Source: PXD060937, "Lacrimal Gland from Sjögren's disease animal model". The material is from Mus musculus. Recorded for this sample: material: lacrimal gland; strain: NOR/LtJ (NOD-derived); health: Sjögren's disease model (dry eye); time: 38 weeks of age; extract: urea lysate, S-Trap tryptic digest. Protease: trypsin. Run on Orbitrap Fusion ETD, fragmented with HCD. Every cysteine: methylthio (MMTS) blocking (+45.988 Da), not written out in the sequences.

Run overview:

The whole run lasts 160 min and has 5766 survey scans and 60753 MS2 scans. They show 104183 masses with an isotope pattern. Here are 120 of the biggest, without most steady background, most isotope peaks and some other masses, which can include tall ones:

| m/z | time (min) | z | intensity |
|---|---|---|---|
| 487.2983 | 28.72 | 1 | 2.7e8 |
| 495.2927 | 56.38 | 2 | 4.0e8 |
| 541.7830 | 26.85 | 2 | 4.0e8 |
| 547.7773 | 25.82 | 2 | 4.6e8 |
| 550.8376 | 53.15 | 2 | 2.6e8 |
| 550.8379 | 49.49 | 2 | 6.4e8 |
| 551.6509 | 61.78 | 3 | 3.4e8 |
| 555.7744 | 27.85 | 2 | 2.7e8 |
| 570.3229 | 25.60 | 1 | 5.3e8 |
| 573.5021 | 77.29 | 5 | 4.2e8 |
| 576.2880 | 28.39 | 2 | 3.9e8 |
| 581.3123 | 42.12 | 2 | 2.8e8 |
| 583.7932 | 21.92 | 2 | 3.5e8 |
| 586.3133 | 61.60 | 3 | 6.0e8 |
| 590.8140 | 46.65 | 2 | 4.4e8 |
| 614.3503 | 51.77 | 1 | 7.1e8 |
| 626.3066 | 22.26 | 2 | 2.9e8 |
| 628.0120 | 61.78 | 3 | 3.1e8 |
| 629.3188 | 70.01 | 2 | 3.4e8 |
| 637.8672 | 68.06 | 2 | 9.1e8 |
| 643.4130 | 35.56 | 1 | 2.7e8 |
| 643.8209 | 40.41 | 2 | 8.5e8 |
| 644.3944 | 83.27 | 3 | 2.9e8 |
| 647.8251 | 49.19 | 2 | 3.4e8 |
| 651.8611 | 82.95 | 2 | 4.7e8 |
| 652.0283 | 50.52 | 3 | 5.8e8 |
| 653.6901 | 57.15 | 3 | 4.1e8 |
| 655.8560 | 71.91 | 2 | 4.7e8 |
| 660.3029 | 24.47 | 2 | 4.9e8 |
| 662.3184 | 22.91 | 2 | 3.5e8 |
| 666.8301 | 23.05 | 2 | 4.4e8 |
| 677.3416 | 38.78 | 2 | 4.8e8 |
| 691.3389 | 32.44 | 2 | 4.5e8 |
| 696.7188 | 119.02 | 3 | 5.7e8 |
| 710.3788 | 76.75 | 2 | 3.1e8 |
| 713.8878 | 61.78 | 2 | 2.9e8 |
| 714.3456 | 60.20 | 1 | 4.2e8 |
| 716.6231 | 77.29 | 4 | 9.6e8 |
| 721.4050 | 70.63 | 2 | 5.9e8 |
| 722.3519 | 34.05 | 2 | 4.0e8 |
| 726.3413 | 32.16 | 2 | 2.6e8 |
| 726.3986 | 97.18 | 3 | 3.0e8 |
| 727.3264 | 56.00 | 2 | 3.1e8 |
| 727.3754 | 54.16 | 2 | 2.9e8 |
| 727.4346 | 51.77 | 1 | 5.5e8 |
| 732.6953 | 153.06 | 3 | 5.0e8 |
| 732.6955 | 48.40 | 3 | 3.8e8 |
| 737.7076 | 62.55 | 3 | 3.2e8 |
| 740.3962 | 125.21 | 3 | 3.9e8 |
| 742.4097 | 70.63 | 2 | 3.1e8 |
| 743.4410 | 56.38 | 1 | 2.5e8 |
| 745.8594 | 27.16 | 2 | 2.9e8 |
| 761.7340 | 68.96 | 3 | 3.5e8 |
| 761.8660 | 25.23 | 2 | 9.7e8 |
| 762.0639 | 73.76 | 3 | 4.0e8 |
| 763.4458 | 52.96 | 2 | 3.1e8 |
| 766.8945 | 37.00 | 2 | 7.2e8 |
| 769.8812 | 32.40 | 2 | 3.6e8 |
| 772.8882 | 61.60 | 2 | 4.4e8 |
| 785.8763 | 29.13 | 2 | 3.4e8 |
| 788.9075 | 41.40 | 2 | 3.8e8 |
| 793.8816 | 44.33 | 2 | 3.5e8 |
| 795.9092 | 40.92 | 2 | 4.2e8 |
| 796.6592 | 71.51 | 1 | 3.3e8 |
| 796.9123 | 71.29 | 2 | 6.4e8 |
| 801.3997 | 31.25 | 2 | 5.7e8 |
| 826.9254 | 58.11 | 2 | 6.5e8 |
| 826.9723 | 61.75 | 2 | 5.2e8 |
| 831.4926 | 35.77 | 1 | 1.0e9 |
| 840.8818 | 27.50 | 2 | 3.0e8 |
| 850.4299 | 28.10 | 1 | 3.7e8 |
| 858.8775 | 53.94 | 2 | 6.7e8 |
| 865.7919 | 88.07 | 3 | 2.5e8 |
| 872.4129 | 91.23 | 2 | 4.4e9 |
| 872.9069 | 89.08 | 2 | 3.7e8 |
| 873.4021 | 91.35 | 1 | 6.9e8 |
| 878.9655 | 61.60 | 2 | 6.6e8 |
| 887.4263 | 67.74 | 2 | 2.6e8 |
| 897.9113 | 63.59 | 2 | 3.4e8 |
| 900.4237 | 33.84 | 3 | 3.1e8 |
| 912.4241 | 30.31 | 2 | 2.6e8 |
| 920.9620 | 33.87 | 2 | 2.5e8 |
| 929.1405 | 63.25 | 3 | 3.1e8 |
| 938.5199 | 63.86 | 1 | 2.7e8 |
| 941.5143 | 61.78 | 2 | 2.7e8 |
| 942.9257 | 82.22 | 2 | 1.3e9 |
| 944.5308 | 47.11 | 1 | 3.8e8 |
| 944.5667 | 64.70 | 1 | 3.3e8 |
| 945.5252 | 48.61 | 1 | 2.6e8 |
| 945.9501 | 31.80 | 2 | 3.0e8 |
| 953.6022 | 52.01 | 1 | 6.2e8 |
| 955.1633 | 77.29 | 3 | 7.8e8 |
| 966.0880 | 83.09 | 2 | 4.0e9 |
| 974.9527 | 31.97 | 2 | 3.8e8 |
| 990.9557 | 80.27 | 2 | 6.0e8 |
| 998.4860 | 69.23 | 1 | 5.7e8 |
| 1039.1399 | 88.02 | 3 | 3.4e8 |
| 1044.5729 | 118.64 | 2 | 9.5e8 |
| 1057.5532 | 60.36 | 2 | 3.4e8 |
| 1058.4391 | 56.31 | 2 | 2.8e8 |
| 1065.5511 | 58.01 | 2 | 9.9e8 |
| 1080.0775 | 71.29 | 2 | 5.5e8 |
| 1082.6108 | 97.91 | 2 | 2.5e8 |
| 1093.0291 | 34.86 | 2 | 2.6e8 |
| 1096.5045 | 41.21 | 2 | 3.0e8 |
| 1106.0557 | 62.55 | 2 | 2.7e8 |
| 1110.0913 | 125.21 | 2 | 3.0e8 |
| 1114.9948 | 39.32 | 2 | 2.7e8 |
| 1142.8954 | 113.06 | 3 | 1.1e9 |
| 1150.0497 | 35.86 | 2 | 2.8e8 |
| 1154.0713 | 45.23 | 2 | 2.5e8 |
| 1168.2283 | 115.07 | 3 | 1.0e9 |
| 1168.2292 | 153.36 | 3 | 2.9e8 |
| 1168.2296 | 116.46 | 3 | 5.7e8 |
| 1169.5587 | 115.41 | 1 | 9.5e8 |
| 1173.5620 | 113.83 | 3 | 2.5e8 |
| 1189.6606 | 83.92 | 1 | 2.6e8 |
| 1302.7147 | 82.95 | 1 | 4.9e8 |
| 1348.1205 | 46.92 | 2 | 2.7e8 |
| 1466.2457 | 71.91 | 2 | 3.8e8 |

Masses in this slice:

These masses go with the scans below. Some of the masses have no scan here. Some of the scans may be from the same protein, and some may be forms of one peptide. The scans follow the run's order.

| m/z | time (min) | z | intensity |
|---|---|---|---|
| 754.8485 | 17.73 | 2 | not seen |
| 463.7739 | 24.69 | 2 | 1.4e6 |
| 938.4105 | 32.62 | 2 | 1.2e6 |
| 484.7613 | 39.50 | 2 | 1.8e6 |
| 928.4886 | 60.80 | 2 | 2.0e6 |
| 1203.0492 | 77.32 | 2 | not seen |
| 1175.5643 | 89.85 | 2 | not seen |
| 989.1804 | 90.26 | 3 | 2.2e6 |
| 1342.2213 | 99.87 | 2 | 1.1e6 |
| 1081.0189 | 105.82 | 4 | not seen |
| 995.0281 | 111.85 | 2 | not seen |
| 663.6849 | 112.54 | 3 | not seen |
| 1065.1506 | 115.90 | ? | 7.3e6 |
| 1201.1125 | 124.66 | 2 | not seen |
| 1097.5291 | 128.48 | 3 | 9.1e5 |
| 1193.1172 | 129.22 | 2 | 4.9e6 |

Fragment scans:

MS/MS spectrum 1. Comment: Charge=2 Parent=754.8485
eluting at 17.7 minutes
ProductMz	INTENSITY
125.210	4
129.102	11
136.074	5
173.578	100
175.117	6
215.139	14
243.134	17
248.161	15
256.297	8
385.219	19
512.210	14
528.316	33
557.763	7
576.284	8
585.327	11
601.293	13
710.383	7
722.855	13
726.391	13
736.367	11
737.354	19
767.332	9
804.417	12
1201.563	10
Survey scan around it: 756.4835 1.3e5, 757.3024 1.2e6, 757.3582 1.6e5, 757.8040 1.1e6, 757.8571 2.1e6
Labelled peaks: none made
Best candidate: no confident match

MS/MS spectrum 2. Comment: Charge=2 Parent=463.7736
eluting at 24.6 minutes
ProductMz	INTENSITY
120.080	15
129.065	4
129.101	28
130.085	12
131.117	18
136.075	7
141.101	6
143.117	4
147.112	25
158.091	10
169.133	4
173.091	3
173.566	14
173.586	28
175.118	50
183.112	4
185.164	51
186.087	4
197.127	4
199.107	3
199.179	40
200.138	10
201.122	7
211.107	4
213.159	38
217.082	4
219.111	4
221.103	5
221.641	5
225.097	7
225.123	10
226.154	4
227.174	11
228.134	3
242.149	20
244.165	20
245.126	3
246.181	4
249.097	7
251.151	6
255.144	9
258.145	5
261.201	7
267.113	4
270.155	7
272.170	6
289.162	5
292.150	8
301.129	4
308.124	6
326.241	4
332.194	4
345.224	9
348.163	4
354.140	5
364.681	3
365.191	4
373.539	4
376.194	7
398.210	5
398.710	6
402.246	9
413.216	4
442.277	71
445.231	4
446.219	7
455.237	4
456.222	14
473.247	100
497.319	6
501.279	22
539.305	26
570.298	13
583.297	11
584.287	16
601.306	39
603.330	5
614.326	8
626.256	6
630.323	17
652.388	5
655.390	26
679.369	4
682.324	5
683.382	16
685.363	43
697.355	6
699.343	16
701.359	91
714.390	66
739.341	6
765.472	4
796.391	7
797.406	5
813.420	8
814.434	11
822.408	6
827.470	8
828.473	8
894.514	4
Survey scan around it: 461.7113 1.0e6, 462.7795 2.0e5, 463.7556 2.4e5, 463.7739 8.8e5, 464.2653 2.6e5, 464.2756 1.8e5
Labelled peaks: y1 +R 175.118, y2 +N 289.162, y3 +S 376.194, y4 +P 473.247, y5 +Q 601.306, y6 +I 714.390, y7 +L 827.470, b2 +VL 213.159, b3 +I 326.241, y1-NH3 158.091, y4-H2O 455.237, y4-NH3 456.222, y5-H2O 583.297, y5-NH3 584.287, y5-H2O++ 292.150, y6-NH3 697.355, a2 185.164, y7 13C 828.473
Best candidate: VLIQPSNR
Match probability: 0.99

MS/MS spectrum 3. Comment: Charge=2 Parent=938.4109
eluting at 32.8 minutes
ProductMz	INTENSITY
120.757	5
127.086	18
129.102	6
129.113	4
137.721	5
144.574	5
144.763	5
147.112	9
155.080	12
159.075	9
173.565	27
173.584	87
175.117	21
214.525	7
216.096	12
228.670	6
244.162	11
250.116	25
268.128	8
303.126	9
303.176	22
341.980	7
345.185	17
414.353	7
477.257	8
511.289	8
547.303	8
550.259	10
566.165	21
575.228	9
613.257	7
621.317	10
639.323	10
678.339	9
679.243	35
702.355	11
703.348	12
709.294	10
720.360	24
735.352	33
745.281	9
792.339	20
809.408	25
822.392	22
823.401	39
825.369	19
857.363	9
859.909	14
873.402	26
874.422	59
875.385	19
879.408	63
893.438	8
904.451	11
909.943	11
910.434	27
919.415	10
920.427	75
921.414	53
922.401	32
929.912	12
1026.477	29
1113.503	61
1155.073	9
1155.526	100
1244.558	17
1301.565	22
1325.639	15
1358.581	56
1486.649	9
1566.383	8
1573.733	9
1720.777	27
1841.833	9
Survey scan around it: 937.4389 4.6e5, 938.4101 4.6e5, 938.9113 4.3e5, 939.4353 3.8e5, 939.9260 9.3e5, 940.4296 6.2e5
Labelled peaks: y1 +K 147.112, y5 477.257, y7 +GS 621.317, y8 +G 678.339, y9 +G 735.352, y10 +S 822.392, y11 +G 879.408, y12 +F 1026.477, y13 +S 1113.503, y14 +M 1244.558, y15 +G 1301.565, y16 +G 1358.581, y17 +Q 1486.649, b2 +SA 159.075, b3 +G 216.096, b4 +S 303.126, b7 +SQG 575.228, y1-H2O 129.102, b9-H2O 745.281
Best candidate: SAGSSQGGMSFGSGGGSGSSVK
Match probability: 0.99

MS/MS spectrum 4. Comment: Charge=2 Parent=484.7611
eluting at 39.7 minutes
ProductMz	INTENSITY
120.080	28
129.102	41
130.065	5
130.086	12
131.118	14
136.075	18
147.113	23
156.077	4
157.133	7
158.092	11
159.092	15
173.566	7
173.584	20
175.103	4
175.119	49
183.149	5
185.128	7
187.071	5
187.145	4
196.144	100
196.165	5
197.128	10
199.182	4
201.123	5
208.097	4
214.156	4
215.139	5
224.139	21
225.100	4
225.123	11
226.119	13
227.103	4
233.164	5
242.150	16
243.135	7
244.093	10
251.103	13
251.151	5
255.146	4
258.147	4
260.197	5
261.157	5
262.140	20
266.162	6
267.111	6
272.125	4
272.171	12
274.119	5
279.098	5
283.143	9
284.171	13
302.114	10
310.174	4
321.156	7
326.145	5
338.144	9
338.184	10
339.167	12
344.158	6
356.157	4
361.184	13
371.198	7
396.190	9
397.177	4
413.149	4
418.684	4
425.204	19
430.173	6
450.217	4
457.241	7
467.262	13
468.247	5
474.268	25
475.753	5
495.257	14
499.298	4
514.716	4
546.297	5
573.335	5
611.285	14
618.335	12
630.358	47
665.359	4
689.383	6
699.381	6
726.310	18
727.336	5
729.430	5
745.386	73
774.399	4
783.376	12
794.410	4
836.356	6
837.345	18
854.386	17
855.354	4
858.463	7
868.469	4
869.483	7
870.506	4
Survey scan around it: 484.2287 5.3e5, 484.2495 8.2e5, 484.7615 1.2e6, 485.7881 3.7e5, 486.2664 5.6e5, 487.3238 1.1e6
Labelled peaks: y1 +R 175.119, y3 +GE 361.184, y4 +L 474.268, y5 +V 573.335, y6 +G 630.358, b2 +QL 242.150, b3 +D[-18.0106] 339.167, b4 +G 396.190, b5 +V 495.257, b7 +LG 665.359, b8 +E 794.410, y1-NH3 158.092, y3-NH3 344.158, y4-NH3 457.241, b2-H2O 224.139, b2-NH3 225.123, b3-H2O 321.156, a2 214.156, a5 467.262, parent-H2O++ 475.753
Best candidate: QLD[-18.0106]GVLGER
Match probability: 0.65
Lower-ranked matches: something else, 0.35

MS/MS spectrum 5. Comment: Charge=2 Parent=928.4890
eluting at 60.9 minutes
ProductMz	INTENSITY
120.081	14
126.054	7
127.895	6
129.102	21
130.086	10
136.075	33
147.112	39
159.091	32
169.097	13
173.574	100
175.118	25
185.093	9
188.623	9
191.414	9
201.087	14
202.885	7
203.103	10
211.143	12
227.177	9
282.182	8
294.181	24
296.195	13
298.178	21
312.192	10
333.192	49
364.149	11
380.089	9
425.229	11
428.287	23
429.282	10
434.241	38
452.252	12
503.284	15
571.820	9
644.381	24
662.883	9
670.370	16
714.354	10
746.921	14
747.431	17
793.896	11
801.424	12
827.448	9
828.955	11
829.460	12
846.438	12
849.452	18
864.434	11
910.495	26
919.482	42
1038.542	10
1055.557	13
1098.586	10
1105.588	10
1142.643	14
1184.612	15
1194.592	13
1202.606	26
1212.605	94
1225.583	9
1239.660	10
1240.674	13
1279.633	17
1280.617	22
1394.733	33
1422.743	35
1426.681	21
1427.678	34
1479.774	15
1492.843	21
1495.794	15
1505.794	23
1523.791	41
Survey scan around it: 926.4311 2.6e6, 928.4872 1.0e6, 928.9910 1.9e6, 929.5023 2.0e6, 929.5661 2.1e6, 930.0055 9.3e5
Labelled peaks: y1 +K 147.112, y2 +W 333.192, y3 +T 434.241, y5 +PL 644.381, y7 +AN 829.460, y9 +PE 1055.557, y11++ +LR 662.883, y13 +PA 1492.843, y13++ 746.921, b2 +EA 201.087, b3 +Y 364.149, b7 801.424, b11 1212.605, b13 +PL 1422.743, b14 +T 1523.791, y1-H2O 129.102, y1-NH3 130.086, y9-NH3 1038.542, b11-H2O 1194.592, b14-H2O 1505.794, b15-H2O++ 846.438, a11 1184.612, a14 1495.794, parent-H2O++ 919.482, internal-PA 169.097, internal-PL 211.143, internal-PAL 282.182, internal-PLT-H2O 294.181, internal-PLT 312.192, imm. Y 136.075, imm. W 159.091
Best candidate: EAYPALRPEANPLTWK
Match probability: 0.99

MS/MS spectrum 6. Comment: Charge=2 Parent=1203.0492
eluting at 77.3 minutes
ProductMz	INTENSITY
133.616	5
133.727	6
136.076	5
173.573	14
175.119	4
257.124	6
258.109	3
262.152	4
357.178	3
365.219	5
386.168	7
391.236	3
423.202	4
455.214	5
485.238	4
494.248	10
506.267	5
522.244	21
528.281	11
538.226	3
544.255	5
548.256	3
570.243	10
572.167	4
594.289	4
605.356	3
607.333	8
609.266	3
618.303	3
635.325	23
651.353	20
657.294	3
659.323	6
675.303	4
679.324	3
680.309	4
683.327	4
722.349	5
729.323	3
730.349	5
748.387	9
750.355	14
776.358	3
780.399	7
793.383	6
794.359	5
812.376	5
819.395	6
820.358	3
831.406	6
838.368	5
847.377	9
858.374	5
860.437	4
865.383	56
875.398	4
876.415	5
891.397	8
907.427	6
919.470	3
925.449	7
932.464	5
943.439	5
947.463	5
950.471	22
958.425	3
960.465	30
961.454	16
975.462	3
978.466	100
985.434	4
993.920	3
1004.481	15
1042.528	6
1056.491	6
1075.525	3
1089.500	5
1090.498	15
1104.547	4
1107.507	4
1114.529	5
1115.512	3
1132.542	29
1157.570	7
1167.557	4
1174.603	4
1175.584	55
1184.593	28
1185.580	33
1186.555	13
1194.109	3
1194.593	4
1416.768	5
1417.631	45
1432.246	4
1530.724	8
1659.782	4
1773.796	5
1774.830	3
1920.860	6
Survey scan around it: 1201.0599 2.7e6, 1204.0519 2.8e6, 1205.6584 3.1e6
Labelled peaks: y1 +R 175.119, y5 651.353, y6 +E 780.399, y8 +YV 1042.528, y11 +PCE 1417.631, y12 +L 1530.724, y13 +E 1659.782, y14 +N 1773.796, y15 +F 1920.860, b3 +GAQ 257.124, b4 +E 386.168, b5 +V 485.238, b8 +FNE 875.398, b7-NH3 729.323, b8-NH3 858.374, imm. Y 136.076
Best candidate: GAQEVFNELPCEYVEPHELR
Match probability: 0.90

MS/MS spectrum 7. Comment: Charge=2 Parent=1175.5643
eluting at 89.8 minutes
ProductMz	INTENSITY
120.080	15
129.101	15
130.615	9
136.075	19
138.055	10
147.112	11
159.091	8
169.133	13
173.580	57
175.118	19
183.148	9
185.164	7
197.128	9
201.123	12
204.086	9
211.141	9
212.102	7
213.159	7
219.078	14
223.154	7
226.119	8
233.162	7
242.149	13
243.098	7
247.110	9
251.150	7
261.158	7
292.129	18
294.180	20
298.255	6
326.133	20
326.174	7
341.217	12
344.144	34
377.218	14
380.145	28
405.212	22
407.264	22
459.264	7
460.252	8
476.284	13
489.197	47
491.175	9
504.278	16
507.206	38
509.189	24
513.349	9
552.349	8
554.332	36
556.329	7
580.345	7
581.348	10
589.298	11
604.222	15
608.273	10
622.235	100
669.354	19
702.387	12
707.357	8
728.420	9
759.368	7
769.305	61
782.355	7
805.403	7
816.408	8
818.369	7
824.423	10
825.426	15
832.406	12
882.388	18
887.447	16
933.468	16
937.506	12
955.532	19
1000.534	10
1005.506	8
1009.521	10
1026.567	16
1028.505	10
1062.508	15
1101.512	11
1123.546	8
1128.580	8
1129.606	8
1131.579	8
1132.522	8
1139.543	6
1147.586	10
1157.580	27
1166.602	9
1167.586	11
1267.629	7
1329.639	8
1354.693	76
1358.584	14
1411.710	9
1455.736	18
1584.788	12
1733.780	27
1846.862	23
Labelled peaks: y1 +R 175.118, y4 +EVG 460.252, y5 +E 589.298, y6 +L 702.387, y7 +N 816.408, y8 +A 887.447, y9 +I 1000.534, y10 +Q 1128.580, y12 +PE 1354.693, y13 +T 1455.736, y14 +E 1584.788, y15 +C 1733.780, y16 +I 1846.862, b3 +YGA 292.129, b4 +L 405.212, b5 +V 504.278, a4 377.218, a5 476.284, internal-GAL 242.149, internal-GALV 341.217, imm. Y 136.075
Best candidate: YGALVICETPEQIANLEEVGR
Match probability: 0.90

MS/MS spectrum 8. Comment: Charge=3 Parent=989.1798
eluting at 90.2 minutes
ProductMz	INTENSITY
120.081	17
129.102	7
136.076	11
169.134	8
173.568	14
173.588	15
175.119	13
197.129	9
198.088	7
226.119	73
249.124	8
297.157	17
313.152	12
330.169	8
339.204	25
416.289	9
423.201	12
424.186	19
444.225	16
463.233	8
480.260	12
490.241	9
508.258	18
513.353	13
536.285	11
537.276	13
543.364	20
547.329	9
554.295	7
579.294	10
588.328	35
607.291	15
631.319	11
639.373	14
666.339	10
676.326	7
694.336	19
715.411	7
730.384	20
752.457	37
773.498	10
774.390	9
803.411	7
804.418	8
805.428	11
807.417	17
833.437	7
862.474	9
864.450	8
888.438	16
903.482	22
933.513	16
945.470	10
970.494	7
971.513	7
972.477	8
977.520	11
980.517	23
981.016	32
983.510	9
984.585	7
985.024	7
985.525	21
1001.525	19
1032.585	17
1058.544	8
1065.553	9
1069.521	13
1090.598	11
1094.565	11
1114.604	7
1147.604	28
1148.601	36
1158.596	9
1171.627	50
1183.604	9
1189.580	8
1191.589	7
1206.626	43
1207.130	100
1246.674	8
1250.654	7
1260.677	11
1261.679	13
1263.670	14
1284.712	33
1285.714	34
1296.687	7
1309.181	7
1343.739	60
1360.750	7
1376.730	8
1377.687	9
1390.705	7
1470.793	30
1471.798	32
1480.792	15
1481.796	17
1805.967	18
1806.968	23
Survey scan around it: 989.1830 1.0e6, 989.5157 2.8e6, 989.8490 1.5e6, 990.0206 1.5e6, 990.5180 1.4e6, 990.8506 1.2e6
Labelled peaks: y1 +R 175.119, y5 543.364, y7 +GD 715.411, y8 +F 862.474, y9 +A 933.513, y10 +V 1032.585, y11 +D 1147.604, y12 +V 1246.674, y13 +P 1343.739, y14 +H 1480.792, y15++ +E 805.428, y17 +PV 1805.967, y17++ 903.482, y18++ +Y 985.024, y19++ +F 1058.544, y22++ +PQA 1206.626, b3 +QSP 313.152, b5 +QL 554.295, b2-H2O 198.088, b4-H2O 423.201, b4-NH3 424.186, b5-H2O 536.285, b5-NH3 537.276, parent-NH3+++ 983.510, internal-PQA 297.157, internal-PQL 339.204, internal-PQAF 444.225, internal-PVEH 463.233, internal-PQAFY 607.291, imm. F 120.081, imm. Y 136.076, y11 13C 1148.601, y22++ 13C 1207.130, y14 13C 1481.796, y17 13C 1806.968
Best candidate: QSPQLPQAFYPVEHPVDVAFGDILAAR
Match probability: 0.99

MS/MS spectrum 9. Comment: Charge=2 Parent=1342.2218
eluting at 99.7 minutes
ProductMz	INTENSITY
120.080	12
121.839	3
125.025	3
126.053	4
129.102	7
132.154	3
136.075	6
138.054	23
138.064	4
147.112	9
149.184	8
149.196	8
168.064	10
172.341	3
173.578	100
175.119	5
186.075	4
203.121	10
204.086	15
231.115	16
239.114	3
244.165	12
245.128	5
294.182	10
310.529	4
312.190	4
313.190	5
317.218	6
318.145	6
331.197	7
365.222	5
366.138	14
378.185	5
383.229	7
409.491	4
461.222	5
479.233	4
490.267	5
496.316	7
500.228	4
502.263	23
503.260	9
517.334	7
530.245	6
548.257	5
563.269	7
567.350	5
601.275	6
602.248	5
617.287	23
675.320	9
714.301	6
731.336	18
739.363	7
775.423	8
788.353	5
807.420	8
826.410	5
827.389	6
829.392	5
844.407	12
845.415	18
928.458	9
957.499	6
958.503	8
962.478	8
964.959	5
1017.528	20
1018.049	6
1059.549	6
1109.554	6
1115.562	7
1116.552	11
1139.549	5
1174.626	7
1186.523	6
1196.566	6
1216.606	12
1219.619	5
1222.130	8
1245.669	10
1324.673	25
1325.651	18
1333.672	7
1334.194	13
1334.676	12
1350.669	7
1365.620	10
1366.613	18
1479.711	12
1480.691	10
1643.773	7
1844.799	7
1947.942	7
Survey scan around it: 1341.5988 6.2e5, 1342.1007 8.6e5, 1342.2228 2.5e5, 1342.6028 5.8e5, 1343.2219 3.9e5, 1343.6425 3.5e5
Labelled peaks: y1 +K 147.112, y3 +LG 317.218, y5 +SL 517.334, y7 +EE 775.423, y11 1174.626, y12 +A 1245.669, y21++ 1116.552, y1-H2O 129.102, y18-H2O++ 964.959
Best candidate: KLPLTALAQNMQEASAQLEESLLGK
Match probability: 0.90

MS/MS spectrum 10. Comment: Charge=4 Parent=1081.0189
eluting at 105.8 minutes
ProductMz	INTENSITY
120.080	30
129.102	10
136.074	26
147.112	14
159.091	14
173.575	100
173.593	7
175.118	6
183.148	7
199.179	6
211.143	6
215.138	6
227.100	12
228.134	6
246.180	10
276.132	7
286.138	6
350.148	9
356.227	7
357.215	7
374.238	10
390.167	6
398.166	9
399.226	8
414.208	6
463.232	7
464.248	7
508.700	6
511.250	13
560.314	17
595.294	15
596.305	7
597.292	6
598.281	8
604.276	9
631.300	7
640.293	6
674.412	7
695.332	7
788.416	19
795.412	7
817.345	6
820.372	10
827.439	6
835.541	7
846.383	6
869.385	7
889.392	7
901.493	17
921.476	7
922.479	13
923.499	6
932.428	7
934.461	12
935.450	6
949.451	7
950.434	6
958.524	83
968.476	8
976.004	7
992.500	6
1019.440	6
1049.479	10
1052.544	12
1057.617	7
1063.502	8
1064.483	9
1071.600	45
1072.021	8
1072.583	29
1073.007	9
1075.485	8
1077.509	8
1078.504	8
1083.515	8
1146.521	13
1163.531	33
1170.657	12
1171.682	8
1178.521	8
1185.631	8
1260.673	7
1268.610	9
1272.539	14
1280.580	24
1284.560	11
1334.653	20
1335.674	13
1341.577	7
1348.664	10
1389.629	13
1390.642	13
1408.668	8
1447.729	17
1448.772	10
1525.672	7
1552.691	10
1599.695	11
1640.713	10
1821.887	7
Labelled peaks: none made
Best candidate: no reliable match

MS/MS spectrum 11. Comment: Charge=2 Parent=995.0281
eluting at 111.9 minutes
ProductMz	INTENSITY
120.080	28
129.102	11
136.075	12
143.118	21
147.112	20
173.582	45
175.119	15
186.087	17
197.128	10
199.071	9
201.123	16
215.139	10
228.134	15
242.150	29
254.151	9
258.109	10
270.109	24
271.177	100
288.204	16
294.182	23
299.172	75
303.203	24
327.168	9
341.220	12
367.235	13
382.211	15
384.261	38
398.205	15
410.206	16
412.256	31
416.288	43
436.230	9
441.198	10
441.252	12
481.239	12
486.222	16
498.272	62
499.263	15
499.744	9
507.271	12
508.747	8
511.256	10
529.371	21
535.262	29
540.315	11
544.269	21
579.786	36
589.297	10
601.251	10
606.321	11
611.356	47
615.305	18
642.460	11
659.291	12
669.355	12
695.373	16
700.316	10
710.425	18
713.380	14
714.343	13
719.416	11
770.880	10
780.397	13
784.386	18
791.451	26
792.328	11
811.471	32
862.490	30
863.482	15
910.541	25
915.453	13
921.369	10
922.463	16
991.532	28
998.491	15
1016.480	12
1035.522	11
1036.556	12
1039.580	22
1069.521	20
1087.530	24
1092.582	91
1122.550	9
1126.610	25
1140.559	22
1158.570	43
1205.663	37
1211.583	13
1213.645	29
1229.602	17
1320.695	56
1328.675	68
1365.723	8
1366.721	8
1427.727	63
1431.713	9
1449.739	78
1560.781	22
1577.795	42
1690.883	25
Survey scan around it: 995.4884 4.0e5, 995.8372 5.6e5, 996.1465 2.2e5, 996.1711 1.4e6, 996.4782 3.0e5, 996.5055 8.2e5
Labelled peaks: y1 +K 147.112, y3 +GV 303.203, y4 +L 416.288, y5 +I 529.371, y6 +L 642.460, y7 +C 791.451, y8 +A 862.490, y9 +E 991.532, y10 +T 1092.582, y11 +I 1205.663, y12 +D 1320.695, y13 +E 1449.739, y14 +Q 1577.795, y15 +L 1690.883, b3 +AGG 186.087, b4 +I 299.172, b5 +L 412.256, b6 +Q 540.315, b7 +E 669.355, b8 +D 784.386, y1-H2O 129.102, y13-H2O 1431.713, y14-NH3 1560.781, y14-H2O++ 780.397, a4 271.177, a5 384.261, internal-GGI 228.134, internal-GGIL 341.220, internal-LQED 486.222
Best candidate: AGGILQEDITEACLILGVK
Match probability: 0.99
Another precursor seems to contribute: TGPAATTLSDTAAAESLVDSSEVTVIGFFK/3 at m/z 995.84, with y2 294.182, b4 327.168, b5 398.205, y3 441.252, y4 498.272, y5 611.356, y6 710.425, b8 713.380, y7 811.471, y8 910.541, y9 1039.580, b12 1087.530, y10 1126.610, b13 1158.570, y11 1213.645, b14 1229.602, y12 1328.675

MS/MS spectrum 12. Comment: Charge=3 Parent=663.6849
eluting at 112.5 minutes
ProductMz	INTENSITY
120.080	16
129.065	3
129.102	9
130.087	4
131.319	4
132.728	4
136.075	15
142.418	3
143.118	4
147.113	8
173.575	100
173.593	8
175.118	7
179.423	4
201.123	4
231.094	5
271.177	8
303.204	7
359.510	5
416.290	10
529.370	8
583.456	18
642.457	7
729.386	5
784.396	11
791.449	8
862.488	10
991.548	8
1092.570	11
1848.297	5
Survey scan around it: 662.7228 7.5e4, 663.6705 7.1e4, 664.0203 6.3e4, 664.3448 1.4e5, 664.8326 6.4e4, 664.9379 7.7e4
The same neutral mass as scan 11, at another charge. Recurring here: that scan's y3, y4, y5, y6, y7, y8, y9 and y10.
Labelled peaks: y1 +K 147.113, y3 +GV 303.204, y4 +L 416.290, y5 +I 529.370, y6 +L 642.457, y7 +C 791.449, y8 +A 862.488, y9 +E 991.548, y10 +T 1092.570, b2 +AG 129.065, b8 784.396, y1-H2O 129.102, y1-NH3 130.087
Best candidate: AGGILQEDITEACLILGVK
Match probability: 0.99

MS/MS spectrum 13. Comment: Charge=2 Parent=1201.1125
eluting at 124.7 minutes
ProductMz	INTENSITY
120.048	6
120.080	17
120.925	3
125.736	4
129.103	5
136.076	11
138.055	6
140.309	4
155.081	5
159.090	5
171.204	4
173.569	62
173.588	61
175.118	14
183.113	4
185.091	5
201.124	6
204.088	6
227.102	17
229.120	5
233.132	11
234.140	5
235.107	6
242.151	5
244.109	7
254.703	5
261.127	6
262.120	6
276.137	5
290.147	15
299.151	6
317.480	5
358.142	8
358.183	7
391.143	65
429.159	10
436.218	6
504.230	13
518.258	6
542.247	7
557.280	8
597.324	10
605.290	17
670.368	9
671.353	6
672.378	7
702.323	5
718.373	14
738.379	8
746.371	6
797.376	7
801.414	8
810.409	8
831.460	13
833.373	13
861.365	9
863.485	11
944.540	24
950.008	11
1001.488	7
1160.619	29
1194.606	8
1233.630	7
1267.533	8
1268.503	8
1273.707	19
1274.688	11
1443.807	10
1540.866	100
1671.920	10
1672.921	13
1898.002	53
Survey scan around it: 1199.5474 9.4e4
Labelled peaks: y1 +R 175.118, y2 +D 290.147, y4 +LD 518.258, y5 +S 605.290, y6 +L 718.373, y7 +L 831.460, y8 +I 944.540, y10 +TD 1160.619, y11 +I 1273.707, y13 +GL 1443.807, y14 +P 1540.866, y15 +M 1671.920, y17 +PE 1898.002, b2 +GW 244.109, b3 +M[+15.9949] 391.143, b4 +L 504.230, b7 +PEM 861.365, a7 833.373, internal-PG 155.081, internal-LS-H2O 183.113, internal-LS 201.124, internal-PE 227.102, internal-DI 229.120, internal-M[+15.9949]L-CO 233.132, internal-M[+15.9949]L 261.127, internal-PEM 358.142, internal-M[+15.9949]LP 358.183, internal-PGLITD 597.324, imm. W 159.090, y15 13C 1672.921
Best candidate: GWM[+15.9949]LPEMPGLITDILLSLDDR
Match probability: 0.99

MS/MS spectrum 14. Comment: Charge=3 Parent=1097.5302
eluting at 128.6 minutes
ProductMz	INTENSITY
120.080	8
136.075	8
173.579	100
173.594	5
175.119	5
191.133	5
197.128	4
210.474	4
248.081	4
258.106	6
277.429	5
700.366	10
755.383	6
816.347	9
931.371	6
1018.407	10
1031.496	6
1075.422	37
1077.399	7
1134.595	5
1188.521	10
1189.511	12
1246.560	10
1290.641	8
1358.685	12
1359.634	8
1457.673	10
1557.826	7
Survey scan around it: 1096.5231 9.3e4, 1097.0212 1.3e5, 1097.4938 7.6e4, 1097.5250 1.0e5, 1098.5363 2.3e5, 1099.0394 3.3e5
Labelled peaks: y1 +R 175.119, y6 816.347, y7 +D 931.371, y8 +S 1018.407, y9 +G 1075.422, y10 +L 1188.521, imm. F 120.080, imm. Y 136.075
Best candidate: VLQELGLNQEQFVDLCILLGSDYCESIR with an M+1 precursor
Match probability: 0.60
Lower-ranked matches: something else, 0.40

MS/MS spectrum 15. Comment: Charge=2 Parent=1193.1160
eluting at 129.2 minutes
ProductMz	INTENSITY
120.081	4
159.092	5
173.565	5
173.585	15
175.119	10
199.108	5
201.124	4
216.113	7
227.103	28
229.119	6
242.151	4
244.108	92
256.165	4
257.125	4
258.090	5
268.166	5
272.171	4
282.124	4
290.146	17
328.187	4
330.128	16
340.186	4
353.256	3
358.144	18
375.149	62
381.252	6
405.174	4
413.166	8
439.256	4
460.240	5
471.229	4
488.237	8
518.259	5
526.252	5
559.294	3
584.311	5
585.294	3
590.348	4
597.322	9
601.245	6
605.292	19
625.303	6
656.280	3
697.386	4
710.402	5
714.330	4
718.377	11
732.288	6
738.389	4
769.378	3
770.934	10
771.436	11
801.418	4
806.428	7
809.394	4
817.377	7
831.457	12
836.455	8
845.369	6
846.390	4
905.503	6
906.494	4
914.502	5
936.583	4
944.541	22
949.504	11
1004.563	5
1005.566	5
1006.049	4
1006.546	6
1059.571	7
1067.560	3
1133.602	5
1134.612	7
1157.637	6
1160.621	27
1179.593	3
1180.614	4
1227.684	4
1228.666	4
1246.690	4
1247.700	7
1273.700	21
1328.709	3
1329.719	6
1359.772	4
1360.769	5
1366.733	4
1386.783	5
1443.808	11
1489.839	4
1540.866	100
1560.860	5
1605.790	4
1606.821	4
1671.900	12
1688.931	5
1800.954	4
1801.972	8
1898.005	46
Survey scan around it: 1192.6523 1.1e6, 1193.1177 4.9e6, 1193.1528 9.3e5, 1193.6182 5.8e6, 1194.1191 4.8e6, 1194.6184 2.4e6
Against scan 13, the neutral mass is about 15.99 Da lighter. Recurring here: scan 13's y7, y8, y10, y11, y13, y14, y15 and y17. Moved by the same mass: that scan's b3 to 375.149, b4 to 488.237, b7 to 845.369.
Labelled peaks: y1 +R 175.119, y2 +D 290.146, y3 +D 405.174, y4 +L 518.259, y5 +S 605.292, y6 +L 718.377, y7 +L 831.457, y8 +I 944.541, y9 +D 1059.571, y10 +T 1160.621, y11 +I 1273.700, y12 +L 1386.783, y13 +G 1443.808, y14 +P 1540.866, y14++ 770.934, y15 +M 1671.900, y15++ 836.455, y16 +E 1800.954, y17 +P 1898.005, y17++ 949.504, y18++ +L 1006.049, b2 +GW 244.108, b3 +M 375.149, b4 +L 488.237, b5 +P 585.294, b6 +E 714.330, b7 +M 845.369, a2 216.113, a4 460.240, a7 817.377, internal-PE-CO 199.108, internal-LS 201.124, internal-PE 227.103, internal-DI 229.119, internal-PGL 268.166, internal-LPE 340.186, internal-PEM 358.144, internal-PGLI 381.252, internal-MLPE 471.229, internal-PGLITD 597.322, internal-PEMPGL 625.303, imm. W 159.092, y14++ 13C 771.436, y18++ 13C 1006.546, y16 13C 1801.972
Best candidate: GWMLPEMPGLITDILLSLDDR
Match probability: 0.99

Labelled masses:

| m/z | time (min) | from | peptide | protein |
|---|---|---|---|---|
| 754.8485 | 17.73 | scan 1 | unassigned | - |
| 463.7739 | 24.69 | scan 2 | VLIQPSNR | Aass |
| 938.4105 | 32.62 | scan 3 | SAGSSQGGMSFGSGGGSGSSVK | Krt5 (or a close relative), a contaminant |
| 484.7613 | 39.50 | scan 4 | QLD[-18.0106]GVLGER (uncertain) | Krt5 (or a close relative), a contaminant, if the peptide is right |
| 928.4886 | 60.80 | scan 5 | EAYPALRPEANPLTWK | Aass |
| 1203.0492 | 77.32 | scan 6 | GAQEVFNELPCEYVEPHELR | Aass |
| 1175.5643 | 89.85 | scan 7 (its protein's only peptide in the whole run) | YGALVICETPEQIANLEEVGR | Tsfm (rests on one peptide) |
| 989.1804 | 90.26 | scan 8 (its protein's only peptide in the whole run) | QSPQLPQAFYPVEHPVDVAFGDILAAR | Pam (rests on one peptide) |
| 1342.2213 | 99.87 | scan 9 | KLPLTALAQNMQEASAQLEESLLGK | Arhgap17 |
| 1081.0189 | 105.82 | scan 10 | unassigned | - |
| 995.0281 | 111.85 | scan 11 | AGGILQEDITEACLILGVK | Aass |
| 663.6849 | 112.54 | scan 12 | AGGILQEDITEACLILGVK | Aass |
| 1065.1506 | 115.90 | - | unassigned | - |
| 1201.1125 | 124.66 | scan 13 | GWM[+15.9949]LPEMPGLITDILLSLDDR | Selenbp1 (or a close relative) |
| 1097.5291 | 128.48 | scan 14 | VLQELGLNQEQFVDLCILLGSDYCESIR with an M+1 precursor (uncertain) | Fen1, if the peptide is right |
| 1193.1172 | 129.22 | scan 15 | GWMLPEMPGLITDILLSLDDR | Selenbp1 (or a close relative) |

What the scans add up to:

- Scans 2, 5, 6, 11 and 12: 4 peptides of Alpha-aminoadipic semialdehyde synthase, mitochondrial (Aass, Q99K67). These scans cover residues 57-64, 75-93, 230-249 and 746-761 of its 926 residues.